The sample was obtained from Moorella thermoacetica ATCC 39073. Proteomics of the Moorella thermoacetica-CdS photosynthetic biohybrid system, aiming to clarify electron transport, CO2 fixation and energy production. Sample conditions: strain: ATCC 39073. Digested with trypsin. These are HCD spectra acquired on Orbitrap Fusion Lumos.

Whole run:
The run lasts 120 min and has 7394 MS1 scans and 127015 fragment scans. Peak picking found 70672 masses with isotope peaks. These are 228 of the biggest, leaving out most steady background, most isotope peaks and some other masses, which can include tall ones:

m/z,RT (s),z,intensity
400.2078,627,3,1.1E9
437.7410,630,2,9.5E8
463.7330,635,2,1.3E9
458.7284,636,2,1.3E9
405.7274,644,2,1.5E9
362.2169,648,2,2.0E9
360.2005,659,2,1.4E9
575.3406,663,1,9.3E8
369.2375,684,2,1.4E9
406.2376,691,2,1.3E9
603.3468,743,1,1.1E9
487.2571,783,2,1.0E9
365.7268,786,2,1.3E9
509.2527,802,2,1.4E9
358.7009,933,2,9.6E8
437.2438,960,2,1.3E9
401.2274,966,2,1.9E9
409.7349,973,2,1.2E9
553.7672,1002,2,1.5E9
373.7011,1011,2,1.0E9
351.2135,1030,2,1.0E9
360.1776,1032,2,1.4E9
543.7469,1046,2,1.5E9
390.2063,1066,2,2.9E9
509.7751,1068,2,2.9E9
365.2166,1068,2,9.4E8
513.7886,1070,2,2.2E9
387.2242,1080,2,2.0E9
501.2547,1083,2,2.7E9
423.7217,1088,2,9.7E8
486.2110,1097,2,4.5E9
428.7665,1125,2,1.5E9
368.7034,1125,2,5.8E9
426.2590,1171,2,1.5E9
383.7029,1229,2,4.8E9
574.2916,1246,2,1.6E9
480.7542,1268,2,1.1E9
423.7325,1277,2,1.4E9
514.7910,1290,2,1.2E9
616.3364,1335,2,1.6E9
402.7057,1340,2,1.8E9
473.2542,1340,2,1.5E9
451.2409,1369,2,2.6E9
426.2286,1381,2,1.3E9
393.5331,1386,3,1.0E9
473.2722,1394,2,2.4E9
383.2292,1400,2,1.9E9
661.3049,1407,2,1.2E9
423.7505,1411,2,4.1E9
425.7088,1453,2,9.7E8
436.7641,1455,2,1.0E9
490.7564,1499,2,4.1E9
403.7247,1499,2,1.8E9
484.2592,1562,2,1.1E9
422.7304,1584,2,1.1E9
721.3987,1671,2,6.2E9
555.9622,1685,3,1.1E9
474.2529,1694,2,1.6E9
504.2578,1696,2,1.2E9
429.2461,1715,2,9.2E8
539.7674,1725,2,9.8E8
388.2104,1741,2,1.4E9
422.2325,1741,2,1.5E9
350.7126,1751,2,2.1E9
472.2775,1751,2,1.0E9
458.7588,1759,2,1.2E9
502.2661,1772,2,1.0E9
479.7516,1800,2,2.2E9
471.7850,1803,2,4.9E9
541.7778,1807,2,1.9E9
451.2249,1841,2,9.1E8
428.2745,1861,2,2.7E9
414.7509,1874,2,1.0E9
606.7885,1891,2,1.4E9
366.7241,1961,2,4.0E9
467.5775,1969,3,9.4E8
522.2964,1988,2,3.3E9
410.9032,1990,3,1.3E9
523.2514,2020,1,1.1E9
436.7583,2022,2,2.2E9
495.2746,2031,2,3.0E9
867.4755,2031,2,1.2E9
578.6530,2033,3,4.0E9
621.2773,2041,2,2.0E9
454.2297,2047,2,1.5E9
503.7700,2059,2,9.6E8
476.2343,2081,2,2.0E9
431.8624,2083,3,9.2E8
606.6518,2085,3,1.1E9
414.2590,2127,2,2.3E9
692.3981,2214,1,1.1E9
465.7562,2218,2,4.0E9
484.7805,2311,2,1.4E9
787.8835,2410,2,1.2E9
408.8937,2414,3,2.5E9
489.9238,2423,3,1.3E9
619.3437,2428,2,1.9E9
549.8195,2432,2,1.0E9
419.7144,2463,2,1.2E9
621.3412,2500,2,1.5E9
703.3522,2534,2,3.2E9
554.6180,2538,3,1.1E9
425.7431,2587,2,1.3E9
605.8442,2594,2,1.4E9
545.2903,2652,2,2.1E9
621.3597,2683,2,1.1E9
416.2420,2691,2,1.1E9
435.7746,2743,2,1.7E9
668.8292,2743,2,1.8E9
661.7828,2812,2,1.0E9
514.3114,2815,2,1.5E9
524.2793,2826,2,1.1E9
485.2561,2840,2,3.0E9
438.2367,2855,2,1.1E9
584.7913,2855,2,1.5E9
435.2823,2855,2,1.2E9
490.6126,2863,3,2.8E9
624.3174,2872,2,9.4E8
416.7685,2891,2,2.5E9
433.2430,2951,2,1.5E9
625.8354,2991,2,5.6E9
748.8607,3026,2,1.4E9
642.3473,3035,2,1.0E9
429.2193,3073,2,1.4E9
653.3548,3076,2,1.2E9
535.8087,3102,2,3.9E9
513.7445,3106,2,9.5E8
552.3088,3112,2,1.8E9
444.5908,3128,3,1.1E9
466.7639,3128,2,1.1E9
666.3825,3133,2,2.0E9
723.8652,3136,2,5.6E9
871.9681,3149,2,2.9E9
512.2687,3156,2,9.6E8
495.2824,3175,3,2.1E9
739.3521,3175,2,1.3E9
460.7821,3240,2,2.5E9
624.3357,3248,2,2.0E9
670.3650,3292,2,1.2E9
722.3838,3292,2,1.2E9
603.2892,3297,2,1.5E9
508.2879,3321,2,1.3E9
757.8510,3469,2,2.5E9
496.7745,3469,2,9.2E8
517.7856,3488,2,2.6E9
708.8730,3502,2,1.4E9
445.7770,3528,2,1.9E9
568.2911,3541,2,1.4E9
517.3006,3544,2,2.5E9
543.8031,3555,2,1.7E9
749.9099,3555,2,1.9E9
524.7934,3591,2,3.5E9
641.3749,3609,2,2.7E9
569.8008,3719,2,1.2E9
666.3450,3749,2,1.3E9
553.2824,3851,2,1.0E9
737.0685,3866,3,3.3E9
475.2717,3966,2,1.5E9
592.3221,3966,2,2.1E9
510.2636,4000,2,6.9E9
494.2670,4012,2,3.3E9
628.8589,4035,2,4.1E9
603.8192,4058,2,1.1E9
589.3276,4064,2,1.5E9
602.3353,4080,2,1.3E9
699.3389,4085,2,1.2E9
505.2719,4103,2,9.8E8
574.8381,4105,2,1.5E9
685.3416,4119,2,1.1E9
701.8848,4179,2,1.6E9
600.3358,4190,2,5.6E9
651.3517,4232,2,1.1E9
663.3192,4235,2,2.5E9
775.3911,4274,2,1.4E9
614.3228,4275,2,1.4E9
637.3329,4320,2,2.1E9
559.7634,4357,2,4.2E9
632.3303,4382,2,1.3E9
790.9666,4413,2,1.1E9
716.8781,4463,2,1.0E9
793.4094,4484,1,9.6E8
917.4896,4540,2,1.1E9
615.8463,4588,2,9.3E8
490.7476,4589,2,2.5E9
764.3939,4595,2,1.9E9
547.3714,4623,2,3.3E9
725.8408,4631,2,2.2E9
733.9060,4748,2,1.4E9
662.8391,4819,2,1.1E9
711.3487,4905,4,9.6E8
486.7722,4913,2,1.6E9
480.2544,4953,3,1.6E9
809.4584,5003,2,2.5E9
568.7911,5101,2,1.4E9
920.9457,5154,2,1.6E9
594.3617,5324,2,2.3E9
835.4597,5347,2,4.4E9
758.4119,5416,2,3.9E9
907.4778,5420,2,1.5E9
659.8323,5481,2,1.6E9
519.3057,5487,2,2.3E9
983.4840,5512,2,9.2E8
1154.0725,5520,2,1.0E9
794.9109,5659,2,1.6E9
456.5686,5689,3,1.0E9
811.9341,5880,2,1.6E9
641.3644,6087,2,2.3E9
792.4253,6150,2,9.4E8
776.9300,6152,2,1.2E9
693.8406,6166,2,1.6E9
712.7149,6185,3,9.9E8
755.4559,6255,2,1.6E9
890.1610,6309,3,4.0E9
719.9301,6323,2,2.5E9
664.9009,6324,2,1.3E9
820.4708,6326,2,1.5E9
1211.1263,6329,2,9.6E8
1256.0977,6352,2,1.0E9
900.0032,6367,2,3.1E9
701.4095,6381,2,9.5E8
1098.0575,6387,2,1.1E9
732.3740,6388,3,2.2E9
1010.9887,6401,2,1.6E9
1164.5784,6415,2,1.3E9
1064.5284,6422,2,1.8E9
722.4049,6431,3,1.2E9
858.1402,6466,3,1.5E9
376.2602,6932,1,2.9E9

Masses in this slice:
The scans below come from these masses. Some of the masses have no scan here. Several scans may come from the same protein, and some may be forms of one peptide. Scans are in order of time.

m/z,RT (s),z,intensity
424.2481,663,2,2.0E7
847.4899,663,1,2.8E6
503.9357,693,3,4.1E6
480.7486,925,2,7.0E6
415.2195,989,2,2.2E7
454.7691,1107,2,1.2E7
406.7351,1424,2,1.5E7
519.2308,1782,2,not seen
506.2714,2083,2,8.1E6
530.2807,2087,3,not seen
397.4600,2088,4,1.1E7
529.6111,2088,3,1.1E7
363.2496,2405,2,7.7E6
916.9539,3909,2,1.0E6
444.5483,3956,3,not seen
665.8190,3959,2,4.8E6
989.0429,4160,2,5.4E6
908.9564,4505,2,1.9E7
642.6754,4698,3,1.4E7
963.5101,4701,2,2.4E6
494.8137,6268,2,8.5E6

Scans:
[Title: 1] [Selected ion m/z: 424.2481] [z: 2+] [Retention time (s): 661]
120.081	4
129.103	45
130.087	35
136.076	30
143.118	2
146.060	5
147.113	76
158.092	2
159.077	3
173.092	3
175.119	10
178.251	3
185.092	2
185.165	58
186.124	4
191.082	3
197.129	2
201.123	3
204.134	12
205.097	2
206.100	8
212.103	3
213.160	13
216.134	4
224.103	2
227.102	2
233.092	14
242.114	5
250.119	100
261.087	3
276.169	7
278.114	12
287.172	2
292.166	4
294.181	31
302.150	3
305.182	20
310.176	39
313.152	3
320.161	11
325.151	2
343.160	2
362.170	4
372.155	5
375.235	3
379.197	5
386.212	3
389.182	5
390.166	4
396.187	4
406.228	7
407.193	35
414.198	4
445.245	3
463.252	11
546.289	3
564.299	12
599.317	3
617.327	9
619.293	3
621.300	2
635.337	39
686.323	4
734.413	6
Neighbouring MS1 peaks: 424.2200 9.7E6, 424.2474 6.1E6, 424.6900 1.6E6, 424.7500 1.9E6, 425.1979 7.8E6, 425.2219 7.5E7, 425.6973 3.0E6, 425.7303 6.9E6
Shortlist:
#1 LVATGTTGK: 99%
Source protein: Methylglyoxal synthase (mgsA, Q2RJ00)
Fragment ions:
mz,ion
129.103,y1-18
130.087,y1-17
147.113,y1
185.165,a2
186.124,y2-18
204.134,y2
213.160,b2
287.172,y3-18
305.182,y3
406.228,y4
445.245,y5-18
463.252,y5
546.289,y6-18
564.299,y6
617.327,y7-18
635.337,y7

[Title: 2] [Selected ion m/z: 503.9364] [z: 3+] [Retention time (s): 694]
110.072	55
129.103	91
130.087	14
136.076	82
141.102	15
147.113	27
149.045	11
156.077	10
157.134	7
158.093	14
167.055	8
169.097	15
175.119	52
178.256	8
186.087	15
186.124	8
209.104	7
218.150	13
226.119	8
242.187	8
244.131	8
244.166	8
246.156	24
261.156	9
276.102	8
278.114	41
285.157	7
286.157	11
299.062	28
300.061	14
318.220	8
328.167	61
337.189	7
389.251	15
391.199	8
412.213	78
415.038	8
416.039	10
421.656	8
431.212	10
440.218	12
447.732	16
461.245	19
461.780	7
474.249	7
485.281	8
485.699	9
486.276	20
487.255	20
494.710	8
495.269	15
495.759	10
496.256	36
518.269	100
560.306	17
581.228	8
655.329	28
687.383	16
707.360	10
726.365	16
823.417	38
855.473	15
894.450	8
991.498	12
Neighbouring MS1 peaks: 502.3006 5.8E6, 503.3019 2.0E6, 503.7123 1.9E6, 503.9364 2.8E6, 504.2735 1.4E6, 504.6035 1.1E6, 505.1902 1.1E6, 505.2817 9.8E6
Shortlist:
#1 GGYLKPAPAHGGATGR: 99%
Source protein: 4Fe-4S ferredoxin, iron-sulfur binding protein (Moth_1383, Q2RIP3)
Fragment ions:
mz,ion
110.072,Imm-H
136.076,Imm-Y
141.102,internal PA-28
158.093,y1-17
169.097,internal PA
175.119,y1
186.087,internal GGA
209.104,internal AH
242.187,internal LK
278.114,b3
328.167,y7(2+)
337.189,internal PAPA
391.199,b4
412.213,y9(2+)
447.732,y10(2+)
461.245,y5
474.249,internal PAPAH
487.255,y11-18(2+)
496.256,y11(2+)
518.269,y6
560.306,y12(2+)
655.329,y7
687.383,b7
726.365,y8
823.417,y9
855.473,b9
894.450,y10
991.498,y11

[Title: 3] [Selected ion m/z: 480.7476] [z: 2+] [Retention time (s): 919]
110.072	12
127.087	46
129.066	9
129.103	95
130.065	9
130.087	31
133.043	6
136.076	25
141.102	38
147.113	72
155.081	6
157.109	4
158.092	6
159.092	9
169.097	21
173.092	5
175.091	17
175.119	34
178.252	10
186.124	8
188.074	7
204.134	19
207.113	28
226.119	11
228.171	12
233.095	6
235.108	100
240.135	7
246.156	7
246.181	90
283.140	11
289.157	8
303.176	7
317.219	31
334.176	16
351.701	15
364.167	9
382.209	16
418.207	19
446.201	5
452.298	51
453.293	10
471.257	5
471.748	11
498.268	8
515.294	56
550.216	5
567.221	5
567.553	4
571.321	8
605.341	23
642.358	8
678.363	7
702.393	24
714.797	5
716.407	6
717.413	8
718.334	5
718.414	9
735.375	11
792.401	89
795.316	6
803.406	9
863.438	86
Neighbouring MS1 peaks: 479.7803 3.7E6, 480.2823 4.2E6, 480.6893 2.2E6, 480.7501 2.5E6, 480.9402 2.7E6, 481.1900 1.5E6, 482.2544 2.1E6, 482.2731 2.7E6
Shortlist:
#1 PAGGYPATAR: 99%
Source protein: 4Fe-4S ferredoxin, iron-sulfur binding protein (Moth_1383, Q2RIP3)
Fragment ions:
mz,ion
136.076,Imm-Y
141.102,a2
157.109,y1-18
158.092,y1-17
169.097,b2
175.119,y1
226.119,b3
246.156,y2
283.140,b4
418.207,a5
446.201,b5
471.748,precursor-18(2+)
498.268,y5-17
515.294,y5
678.363,y6
735.375,y7
792.401,y8
863.438,y9

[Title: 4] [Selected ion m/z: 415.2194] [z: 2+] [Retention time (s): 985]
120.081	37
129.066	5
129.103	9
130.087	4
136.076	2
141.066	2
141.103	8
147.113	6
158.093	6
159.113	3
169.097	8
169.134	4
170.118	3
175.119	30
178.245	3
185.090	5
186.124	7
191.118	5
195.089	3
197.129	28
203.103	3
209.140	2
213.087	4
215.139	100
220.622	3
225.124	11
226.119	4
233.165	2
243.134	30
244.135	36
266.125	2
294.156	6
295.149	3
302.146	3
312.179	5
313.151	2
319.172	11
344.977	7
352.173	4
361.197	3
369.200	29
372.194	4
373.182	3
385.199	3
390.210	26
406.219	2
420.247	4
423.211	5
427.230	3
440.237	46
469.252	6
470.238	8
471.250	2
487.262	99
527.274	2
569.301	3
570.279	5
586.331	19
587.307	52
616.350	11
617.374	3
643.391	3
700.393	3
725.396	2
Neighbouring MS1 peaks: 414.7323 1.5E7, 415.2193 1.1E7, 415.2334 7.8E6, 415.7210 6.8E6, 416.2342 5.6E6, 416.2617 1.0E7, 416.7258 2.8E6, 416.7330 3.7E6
Shortlist:
#1 ELFAGHR: 99%
Source protein: Methylglyoxal synthase (mgsA, Q2RJ00)
Fragment ions:
mz,ion
120.081,Imm-F
129.066,internal AG
158.093,y1-17
175.119,y1
195.089,internal GH
215.139,a2
220.622,y4(2+)
225.124,b2-18
243.134,b2
266.125,internal AGH
294.156,y5(2+)
295.149,y2-17
312.179,y2
352.173,y3-17
369.200,y3
372.194,b3-18
406.219,precursor-18(2+)
423.211,y4-17
440.237,y4
570.279,y5-17
587.307,y5
700.393,y6
Looks chimeric with: EIVPAGSR [z=2] - y3 319.172, y4 390.210, y5 487.262, y6 586.331

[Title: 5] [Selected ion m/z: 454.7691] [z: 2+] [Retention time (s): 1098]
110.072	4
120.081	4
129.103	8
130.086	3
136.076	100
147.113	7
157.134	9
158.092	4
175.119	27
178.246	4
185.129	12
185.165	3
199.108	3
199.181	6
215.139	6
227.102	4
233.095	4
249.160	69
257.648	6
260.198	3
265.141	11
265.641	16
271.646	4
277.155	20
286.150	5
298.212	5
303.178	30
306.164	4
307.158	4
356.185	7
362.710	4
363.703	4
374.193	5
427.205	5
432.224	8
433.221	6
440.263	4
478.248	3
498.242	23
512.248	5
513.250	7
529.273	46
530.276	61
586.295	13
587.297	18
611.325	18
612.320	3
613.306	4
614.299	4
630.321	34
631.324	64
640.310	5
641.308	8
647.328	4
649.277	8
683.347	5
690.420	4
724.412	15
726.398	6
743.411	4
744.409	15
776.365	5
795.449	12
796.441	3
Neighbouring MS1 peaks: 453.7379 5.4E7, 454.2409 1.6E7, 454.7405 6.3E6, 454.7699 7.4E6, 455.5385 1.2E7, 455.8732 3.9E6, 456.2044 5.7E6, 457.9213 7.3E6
Shortlist:
#1 IALIAHDR: 99%
Source protein: Methylglyoxal synthase (mgsA, Q2RJ00)
Fragment ions:
mz,ion
110.072,Imm-H
157.134,a2
158.092,y1-17
175.119,y1
185.129,b2
298.212,b3
306.164,y5(2+)
362.710,y6(2+)
427.205,y3
498.242,y4
611.325,y5
724.412,y6
795.449,y7

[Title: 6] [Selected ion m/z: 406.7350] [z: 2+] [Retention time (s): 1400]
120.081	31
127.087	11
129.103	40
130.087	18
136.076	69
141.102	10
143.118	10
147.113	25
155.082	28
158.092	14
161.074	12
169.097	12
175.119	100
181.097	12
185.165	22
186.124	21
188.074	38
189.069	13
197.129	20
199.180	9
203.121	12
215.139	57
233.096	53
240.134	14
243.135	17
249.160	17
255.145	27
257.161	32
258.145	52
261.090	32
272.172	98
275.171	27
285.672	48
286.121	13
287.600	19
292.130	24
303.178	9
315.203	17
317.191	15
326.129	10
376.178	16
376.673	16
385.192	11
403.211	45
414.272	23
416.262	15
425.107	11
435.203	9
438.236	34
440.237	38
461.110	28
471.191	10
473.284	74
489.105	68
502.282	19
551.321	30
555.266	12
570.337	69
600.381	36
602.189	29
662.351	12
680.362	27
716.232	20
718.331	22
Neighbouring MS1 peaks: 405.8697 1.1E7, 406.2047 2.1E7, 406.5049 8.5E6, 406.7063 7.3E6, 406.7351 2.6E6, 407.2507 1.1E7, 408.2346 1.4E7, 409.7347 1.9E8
Shortlist:
#1 ELPGVAAR: 98%
Source protein: 4Fe-4S ferredoxin, iron-sulfur binding protein (Moth_1383, Q2RIP3)
Fragment ions:
mz,ion
158.092,y1-17
175.119,y1
215.139,a2
243.135,b2
285.672,y6(2+)
317.191,y3
416.262,y4
473.284,y5
570.337,y6

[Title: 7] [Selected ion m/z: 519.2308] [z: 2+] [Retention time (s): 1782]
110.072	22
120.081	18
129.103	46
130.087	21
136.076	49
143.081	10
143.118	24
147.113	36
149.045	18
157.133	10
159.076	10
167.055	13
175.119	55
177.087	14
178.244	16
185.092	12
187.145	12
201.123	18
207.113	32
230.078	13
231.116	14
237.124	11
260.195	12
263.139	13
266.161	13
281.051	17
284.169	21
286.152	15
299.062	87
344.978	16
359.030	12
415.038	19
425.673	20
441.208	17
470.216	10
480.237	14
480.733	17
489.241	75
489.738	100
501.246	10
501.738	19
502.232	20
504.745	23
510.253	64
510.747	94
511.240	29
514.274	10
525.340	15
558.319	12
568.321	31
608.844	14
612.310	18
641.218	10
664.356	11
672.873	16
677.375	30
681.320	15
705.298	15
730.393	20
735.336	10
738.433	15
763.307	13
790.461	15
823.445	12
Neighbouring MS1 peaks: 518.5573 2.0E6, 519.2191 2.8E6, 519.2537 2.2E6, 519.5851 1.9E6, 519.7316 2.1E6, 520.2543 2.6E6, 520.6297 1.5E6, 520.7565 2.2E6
Shortlist: no reliable match

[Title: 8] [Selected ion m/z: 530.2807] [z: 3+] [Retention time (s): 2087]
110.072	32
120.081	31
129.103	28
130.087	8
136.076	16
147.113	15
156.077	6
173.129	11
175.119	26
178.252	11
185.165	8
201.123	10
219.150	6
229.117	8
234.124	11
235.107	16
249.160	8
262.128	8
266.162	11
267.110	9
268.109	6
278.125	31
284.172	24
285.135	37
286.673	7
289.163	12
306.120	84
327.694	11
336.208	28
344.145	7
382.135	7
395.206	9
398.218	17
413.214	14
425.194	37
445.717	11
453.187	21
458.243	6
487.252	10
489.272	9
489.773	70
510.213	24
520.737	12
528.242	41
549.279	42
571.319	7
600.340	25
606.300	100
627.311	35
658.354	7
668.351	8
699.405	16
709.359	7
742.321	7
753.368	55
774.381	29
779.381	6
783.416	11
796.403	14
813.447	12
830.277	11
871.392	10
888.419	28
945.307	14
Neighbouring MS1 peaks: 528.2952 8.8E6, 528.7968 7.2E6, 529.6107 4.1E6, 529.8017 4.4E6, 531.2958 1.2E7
Shortlist:
#1 KKDDLVNFVDEHK via the M+2 peak: 99%
Source protein: Methylglyoxal synthase (mgsA, Q2RJ00)
Fragment ions:
mz,ion
110.072,Imm-H
120.081,Imm-F
129.103,b2(2+)
130.087,y1-17
147.113,y1
266.162,y2-18
284.172,y2
344.145,internal DDL
382.135,internal DEH
395.206,y3-18
398.218,b7-18(2+)
413.214,y3
487.252,b4
528.242,y4
600.340,b5
627.311,y5
699.405,b6
774.381,y6
813.447,b7
871.392,y7-17
888.419,y7

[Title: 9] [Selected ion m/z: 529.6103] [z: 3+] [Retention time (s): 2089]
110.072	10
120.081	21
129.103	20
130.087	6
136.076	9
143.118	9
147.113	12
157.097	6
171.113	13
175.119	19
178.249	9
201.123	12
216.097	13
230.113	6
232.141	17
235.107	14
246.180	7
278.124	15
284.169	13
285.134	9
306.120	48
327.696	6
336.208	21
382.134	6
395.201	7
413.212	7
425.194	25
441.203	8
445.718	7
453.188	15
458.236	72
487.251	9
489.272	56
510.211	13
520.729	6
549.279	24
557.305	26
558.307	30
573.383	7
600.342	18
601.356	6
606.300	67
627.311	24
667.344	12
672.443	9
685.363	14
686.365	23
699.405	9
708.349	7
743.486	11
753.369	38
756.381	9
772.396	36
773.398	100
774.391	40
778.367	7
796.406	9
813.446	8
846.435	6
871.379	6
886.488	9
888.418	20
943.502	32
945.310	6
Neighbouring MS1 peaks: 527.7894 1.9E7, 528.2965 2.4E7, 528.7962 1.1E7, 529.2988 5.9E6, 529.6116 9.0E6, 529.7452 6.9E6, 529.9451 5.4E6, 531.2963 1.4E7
Shortlist:
#1 KKDDLVNFVDEHK: 99%
Source protein: Methylglyoxal synthase (mgsA, Q2RJ00)
Fragment ions:
mz,ion
110.072,Imm-H
120.081,Imm-F
129.103,b2(2+)
130.087,y1-17
147.113,y1
284.169,y2
382.134,internal DEH
395.201,y3-18
413.212,y3
487.251,b4
600.342,b5
627.311,y5
699.405,b6
813.446,b7
888.418,y7
Looks chimeric with: LGISQVPEGR [z=2] - b2 171.113, y1 175.119, y2 232.141, y4 458.236, y5 557.305, y6 685.363, y7 772.396

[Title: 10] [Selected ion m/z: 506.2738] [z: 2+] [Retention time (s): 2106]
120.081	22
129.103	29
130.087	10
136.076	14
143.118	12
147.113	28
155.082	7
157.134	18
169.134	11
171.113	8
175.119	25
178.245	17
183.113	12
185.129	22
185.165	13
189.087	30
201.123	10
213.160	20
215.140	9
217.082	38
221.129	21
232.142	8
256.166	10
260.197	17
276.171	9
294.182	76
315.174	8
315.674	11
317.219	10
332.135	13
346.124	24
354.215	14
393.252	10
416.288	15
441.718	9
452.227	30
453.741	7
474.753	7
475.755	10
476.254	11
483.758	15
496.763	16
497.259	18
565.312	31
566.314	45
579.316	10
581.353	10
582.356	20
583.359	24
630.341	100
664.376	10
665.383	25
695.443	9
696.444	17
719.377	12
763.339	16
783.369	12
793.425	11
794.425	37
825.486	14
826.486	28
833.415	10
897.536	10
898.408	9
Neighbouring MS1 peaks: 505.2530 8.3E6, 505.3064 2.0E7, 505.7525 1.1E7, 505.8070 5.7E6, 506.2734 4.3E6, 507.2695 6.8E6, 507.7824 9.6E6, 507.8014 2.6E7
Shortlist:
#1 AGGPVPAVMGR: 90%
Source protein: 4Fe-4S ferredoxin, iron-sulfur binding protein (Moth_1383, Q2RIP3)
Fragment ions:
mz,ion
175.119,y1
232.142,y2
315.674,y6(2+)
497.259,precursor-18(2+)
630.341,y6
Looks chimeric with: SEEVLGYGR [z=2] - b2 217.082, b3 346.124, y4 452.227, y5 565.312, y6 664.376, y7 793.425

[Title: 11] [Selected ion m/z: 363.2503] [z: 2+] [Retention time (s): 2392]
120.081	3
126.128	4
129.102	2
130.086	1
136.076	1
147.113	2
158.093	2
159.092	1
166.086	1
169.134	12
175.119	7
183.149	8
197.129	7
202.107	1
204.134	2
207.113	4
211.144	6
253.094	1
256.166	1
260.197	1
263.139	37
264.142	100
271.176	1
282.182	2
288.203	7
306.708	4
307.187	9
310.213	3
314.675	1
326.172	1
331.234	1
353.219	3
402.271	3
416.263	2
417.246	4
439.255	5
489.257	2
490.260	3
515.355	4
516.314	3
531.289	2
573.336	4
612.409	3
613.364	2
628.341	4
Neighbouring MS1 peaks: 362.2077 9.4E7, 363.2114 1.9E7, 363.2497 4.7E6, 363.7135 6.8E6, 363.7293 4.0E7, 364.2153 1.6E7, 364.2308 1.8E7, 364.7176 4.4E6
Shortlist:
#1 LPLAALK: 90%
Source protein: 4Fe-4S ferredoxin, iron-sulfur binding protein (Moth_1383, Q2RIP3)
Fragment ions:
mz,ion
129.102,y1-18
130.086,y1-17
147.113,y1
183.149,a2
211.144,b2
260.197,y2
306.708,y6(2+)
331.234,y3
402.271,y4
515.355,y5
612.409,y6

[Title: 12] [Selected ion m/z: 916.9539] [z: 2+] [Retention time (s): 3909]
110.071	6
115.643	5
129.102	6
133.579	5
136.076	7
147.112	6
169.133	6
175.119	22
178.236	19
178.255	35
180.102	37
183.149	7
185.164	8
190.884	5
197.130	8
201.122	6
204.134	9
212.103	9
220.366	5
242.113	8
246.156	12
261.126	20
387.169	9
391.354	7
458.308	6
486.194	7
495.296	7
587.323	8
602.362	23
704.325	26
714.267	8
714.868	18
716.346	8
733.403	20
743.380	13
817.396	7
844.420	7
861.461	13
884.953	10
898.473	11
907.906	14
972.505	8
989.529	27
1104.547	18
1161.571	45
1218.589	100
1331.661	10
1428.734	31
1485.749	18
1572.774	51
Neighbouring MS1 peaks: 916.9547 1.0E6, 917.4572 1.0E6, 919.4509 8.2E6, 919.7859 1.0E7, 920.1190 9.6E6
Shortlist:
#1 LM[Oxidation]SGPLGGDQQMGSLVAR: 99%
Source protein: Methylglyoxal synthase (mgsA, Q2RJ00)
Fragment ions:
mz,ion
175.119,y1
197.130,b2-64
201.122,internal SL
242.113,internal SGP
246.156,y2
261.126,b2
387.169,b4-18
458.308,y4
602.362,y6
714.868,y14(2+)
733.403,y7
743.380,y15(2+)
861.461,y8
884.953,precursor-64(2+)
989.529,y9
1104.547,y10
1161.571,y11
1218.589,y12
1428.734,y14
1485.749,y15
1572.774,y16

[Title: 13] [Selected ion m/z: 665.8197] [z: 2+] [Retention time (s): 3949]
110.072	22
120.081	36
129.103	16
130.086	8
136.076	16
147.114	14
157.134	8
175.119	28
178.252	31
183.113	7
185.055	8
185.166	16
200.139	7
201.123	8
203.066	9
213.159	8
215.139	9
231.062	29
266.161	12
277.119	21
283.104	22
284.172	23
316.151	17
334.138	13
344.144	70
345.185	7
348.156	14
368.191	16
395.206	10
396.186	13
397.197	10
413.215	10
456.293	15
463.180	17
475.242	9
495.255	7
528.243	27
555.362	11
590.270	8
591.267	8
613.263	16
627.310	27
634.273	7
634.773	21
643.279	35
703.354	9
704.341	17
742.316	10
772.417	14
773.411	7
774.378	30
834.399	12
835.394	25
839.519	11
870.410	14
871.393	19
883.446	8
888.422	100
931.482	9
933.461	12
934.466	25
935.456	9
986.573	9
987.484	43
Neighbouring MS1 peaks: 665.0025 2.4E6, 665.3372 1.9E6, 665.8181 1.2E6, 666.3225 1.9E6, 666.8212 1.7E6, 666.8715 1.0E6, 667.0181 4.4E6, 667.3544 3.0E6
Against scan 9, this peptide measures about 256.18 Da lighter. Recurring here: that scan's y1, y2, y3, y5 and y7. Shifted by that mass: that scan's b4 to 231.062 (b2 here).
Shortlist:
#1 DDLVNFVDEHK: 99%
Source protein: Methylglyoxal synthase (mgsA, Q2RJ00)
Fragment ions:
mz,ion
110.072,Imm-H
120.081,Imm-F
129.103,y1-18
130.086,y1-17
147.114,y1
185.166,internal LV-28
203.066,a2
213.159,internal LV
231.062,b2
266.161,y2-18
284.172,y2
316.151,a3
344.144,b3
395.206,y3-18
396.186,y3-17
413.215,y3
528.243,y4
627.310,y5
774.378,y6
870.410,y7-18
871.393,y7-17
888.422,y7
987.484,y8

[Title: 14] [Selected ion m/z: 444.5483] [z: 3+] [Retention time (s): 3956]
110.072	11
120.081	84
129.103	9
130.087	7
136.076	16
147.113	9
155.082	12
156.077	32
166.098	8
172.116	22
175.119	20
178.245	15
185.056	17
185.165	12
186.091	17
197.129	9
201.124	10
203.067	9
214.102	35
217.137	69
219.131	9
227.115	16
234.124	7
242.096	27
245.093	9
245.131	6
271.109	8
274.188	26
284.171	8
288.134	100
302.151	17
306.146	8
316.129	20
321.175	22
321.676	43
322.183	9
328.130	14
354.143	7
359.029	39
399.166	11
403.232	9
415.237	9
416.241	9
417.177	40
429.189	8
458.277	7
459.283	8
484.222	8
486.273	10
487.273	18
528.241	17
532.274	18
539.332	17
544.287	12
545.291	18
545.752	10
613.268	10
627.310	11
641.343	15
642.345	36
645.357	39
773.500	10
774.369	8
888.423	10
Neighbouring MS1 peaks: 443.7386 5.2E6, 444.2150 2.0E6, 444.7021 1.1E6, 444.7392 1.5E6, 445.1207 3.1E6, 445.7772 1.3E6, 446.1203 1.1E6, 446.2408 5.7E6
Shortlist:
#1 DDLVNFVDEHK via the M+1 peak: 85%
Source protein: Methylglyoxal synthase (mgsA, Q2RJ00)
Fragment ions:
mz,ion
110.072,Imm-H
120.081,Imm-F
129.103,y1-18
130.087,y1-17
147.113,y1
203.067,a2
284.171,y2
528.241,y4
627.310,y5
774.369,y6
888.423,y7

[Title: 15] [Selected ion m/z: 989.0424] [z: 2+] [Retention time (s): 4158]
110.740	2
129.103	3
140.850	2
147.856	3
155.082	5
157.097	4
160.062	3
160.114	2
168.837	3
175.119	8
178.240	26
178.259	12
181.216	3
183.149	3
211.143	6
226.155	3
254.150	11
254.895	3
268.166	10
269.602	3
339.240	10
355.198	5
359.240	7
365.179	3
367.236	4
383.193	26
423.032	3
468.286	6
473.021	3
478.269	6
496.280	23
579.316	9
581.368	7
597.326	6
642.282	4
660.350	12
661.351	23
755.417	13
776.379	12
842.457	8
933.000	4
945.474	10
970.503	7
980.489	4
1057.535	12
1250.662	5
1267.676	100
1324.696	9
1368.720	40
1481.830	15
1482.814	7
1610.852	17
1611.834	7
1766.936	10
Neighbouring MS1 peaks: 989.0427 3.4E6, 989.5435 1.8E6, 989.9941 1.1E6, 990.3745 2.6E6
Shortlist:
#1 IPGVEITPLSQSPQAVNAR: 99%
Source protein: 4Fe-4S ferredoxin, iron-sulfur binding protein (Moth_1383, Q2RIP3)
Fragment ions:
mz,ion
129.103,internal GV-28
155.082,internal PG
157.097,internal GV
175.119,y1
183.149,a2
211.143,b2
254.150,internal PGV
268.166,b3
339.240,a4
367.236,b4
383.193,internal PGVE
478.269,b5-18
496.280,b5
597.326,internal PGVEIT
755.417,y7
842.457,y8
970.503,y9
1057.535,y10
1250.662,y12-17
1267.676,y12
1368.720,y13
1481.830,y14
1610.852,y15
1766.936,y17

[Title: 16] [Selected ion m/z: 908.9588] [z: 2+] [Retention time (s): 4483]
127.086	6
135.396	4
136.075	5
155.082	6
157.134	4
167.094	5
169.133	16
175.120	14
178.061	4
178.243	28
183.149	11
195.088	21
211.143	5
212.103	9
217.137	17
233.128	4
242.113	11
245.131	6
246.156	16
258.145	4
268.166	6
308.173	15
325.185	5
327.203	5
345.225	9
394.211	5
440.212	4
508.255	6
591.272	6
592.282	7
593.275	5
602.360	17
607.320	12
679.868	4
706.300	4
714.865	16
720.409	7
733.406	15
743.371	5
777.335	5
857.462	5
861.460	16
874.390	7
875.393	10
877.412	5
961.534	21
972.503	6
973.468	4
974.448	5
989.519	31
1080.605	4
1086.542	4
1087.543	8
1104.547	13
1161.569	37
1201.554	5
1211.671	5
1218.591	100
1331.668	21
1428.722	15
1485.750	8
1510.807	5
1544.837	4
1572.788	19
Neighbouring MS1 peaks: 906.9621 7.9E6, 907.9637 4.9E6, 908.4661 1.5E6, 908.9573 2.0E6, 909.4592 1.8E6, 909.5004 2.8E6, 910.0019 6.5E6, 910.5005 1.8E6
Relative to scan 12, the neutral mass is about 15.99 Da lighter. Recurring here: scan 12's y10, y11, y12, y14, y14(2+), y15, y15(2+) and y16. Moved by the same mass: that scan's b2 to 245.131.
Shortlist:
#1 LMSGPLGGDQQMGSLVAR: 99%
Source protein: Methylglyoxal synthase (mgsA, Q2RJ00)
Fragment ions:
mz,ion
127.086,internal GP-28
155.082,internal GP
175.120,y1
183.149,internal PL-28
211.143,internal PL
217.137,a2
242.113,internal SGP
245.131,b2
246.156,y2
258.145,internal GSL
268.166,internal GPL
325.185,internal GPLG
345.225,y3
440.212,internal PLGGD
602.360,y6
714.865,y14(2+)
733.406,y7
743.371,y15(2+)
861.460,y8
972.503,y9-17
989.519,y9
1086.542,y10-18
1104.547,y10
1161.569,y11
1201.554,y12-17
1218.591,y12
1331.668,y13
1428.722,y14
1485.750,y15
1572.788,y16

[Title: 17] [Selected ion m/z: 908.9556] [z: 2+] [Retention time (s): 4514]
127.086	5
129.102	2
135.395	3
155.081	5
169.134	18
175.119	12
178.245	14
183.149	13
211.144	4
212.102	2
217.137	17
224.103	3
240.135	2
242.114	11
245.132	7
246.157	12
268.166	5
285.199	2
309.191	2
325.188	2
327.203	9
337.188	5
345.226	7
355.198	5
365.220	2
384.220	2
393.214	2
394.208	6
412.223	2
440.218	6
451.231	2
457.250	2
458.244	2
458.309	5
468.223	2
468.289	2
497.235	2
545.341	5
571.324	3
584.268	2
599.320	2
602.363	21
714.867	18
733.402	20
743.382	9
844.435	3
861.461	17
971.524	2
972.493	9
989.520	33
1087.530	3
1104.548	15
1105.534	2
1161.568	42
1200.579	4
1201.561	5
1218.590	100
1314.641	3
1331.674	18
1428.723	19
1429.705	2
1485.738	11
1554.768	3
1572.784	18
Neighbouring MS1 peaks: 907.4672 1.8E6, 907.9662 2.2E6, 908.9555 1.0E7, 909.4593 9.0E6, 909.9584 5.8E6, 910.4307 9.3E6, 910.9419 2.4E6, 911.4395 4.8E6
Same precursor as scan 16. The peaks in common include that scan's y11, y12, y13, y14, y14(2+), y15, y15(2+) and y16.
Shortlist:
#1 LMSGPLGGDQQMGSLVAR: 99%
Source protein: Methylglyoxal synthase (mgsA, Q2RJ00)
Fragment ions:
mz,ion
127.086,internal GP-28
155.081,internal GP
175.119,y1
183.149,internal PL-28
211.144,internal PL
217.137,a2
224.103,internal SGP-18
242.114,internal SGP
245.132,b2
246.157,y2
268.166,internal GPL
325.188,internal GPLG
345.226,y3
355.198,internal SGPL
458.309,y4
468.223,b5-18
545.341,y5
571.324,a6
599.320,b6
602.363,y6
714.867,y14(2+)
733.402,y7
743.382,y15(2+)
844.435,y8-17
861.461,y8
972.493,y9-17
989.520,y9
1087.530,y10-17
1104.548,y10
1161.568,y11
1200.579,y12-18
1201.561,y12-17
1218.590,y12
1314.641,y13-17
1331.674,y13
1428.723,y14
1485.738,y15
1554.768,y16-18
1572.784,y16

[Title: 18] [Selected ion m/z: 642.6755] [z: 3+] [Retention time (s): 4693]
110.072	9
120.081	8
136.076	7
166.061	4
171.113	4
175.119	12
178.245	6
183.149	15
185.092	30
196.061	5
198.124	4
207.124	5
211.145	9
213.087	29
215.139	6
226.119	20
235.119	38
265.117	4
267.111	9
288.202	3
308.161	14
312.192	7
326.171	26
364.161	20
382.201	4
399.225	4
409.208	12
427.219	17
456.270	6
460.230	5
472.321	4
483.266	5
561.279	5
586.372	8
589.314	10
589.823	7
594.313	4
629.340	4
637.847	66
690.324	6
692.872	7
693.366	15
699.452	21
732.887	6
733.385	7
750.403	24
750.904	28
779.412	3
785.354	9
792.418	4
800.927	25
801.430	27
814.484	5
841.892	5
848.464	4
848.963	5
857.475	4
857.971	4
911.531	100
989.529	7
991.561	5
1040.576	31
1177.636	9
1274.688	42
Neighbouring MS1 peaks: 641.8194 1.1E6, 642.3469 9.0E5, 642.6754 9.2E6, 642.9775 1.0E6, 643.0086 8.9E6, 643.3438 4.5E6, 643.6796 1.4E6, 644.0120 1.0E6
Shortlist:
#1 DPLTPQPHEPDINALLR: 99%
Source protein: Methylglyoxal synthase (mgsA, Q2RJ00)
Fragment ions:
mz,ion
110.072,Imm-H
175.119,y1
183.149,internal PL-28
185.092,a2
198.124,internal PQ-28
207.124,internal PH-28
211.145,internal PL
213.087,b2
215.139,internal LT
226.119,internal PQ
235.119,internal PH
267.111,internal HE
288.202,y2
308.161,b3-18
312.192,internal PLT
326.171,b3
364.161,internal PHE
399.225,a4
409.208,b4-18
427.219,b4
456.270,y8(2+)
460.230,internal PQPH
472.321,y4
586.372,y5
629.340,y11-17(2+)
637.847,y11(2+)
692.872,y12-18(2+)
693.366,y12-17(2+)
699.452,y6
750.403,y13(2+)
750.904,y13(2+)+i
792.418,y14-17(2+)
800.927,y14(2+)
801.430,y14(2+)+i
814.484,y7
848.464,y15-18(2+)
848.963,y15-17(2+)
857.475,y15(2+)
857.971,y15(2+)+i
911.531,y8
1040.576,y9
1177.636,y10
1274.688,y11

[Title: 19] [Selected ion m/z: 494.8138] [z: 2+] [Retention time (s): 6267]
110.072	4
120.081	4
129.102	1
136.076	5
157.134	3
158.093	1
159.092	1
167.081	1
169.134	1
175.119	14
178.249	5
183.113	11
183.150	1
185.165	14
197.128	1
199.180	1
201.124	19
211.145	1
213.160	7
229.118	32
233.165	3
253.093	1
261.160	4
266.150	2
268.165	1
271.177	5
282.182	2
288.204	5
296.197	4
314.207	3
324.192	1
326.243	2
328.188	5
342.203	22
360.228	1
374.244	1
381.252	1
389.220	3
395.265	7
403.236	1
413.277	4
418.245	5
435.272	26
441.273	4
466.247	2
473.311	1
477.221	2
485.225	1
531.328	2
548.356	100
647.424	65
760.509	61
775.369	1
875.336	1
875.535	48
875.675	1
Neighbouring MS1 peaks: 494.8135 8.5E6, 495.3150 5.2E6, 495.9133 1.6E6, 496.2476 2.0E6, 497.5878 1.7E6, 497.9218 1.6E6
Shortlist:
#1 LDLVIFLR: 99%
Source protein: Methylglyoxal synthase (mgsA, Q2RJ00)
Fragment ions:
mz,ion
120.081,Imm-F
158.093,y1-17
175.119,y1
185.165,internal LV-28
201.124,a2
213.160,internal LV
229.118,b2
233.165,internal IF-28
261.160,internal IF
271.177,y2-17
288.204,y2
314.207,a3
324.192,b3-18
326.243,internal LVI
328.188,internal DLV
342.203,b3
360.228,internal VIF
374.244,internal IFL
413.277,a4
418.245,y3-17
435.272,y3
441.273,b4
473.311,internal LVIF
531.328,y4-17
548.356,y4
647.424,y5
760.509,y6
875.535,y7

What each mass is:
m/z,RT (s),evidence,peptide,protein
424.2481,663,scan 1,LVATGTTGK,mgsA
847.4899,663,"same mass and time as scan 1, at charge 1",LVATGTTGK,mgsA
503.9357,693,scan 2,GGYLKPAPAHGGATGR,"4Fe-4S ferredoxin, iron-sulfur binding protein (Q2RIP3)"
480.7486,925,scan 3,PAGGYPATAR,"4Fe-4S ferredoxin, iron-sulfur binding protein (Q2RIP3)"
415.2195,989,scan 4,ELFAGHR,mgsA
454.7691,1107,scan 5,IALIAHDR,mgsA
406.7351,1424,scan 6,ELPGVAAR,"4Fe-4S ferredoxin, iron-sulfur binding protein (Q2RIP3)"
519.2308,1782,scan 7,unknown,-
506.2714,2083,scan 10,AGGPVPAVMGR,"4Fe-4S ferredoxin, iron-sulfur binding protein (Q2RIP3)"
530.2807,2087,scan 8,KKDDLVNFVDEHK via the M+2 peak,mgsA
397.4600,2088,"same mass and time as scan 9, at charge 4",KKDDLVNFVDEHK,mgsA
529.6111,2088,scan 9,KKDDLVNFVDEHK,mgsA
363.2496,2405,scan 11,LPLAALK,"4Fe-4S ferredoxin, iron-sulfur binding protein (Q2RIP3)"
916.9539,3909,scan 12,LM[Oxidation]SGPLGGDQQMGSLVAR,mgsA
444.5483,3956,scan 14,DDLVNFVDEHK via the M+1 peak,mgsA
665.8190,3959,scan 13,DDLVNFVDEHK,mgsA
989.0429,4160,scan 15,IPGVEITPLSQSPQAVNAR,"4Fe-4S ferredoxin, iron-sulfur binding protein (Q2RIP3)"
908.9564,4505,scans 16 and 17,LMSGPLGGDQQMGSLVAR,mgsA
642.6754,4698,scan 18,DPLTPQPHEPDINALLR,mgsA
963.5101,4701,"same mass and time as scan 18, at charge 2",DPLTPQPHEPDINALLR,mgsA
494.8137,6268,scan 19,LDLVIFLR,mgsA

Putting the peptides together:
- Scans 1, 4, 5, 8, 9, 12, 13, 14, 16, 17, 18 and 19: 8 peptides of Methylglyoxal synthase (mgsA, Q2RJ00). These scans cover residues 3-39, 52-69 and 72-96 of its 128 residues.
- Scans 2, 3, 6, 10, 11 and 15: 6 peptides of 4Fe-4S ferredoxin, iron-sulfur binding protein (Moth_1383, Q2RIP3). These scans cover residues 184-210, 223-241, 256-272 and 372-379 of its 383 residues.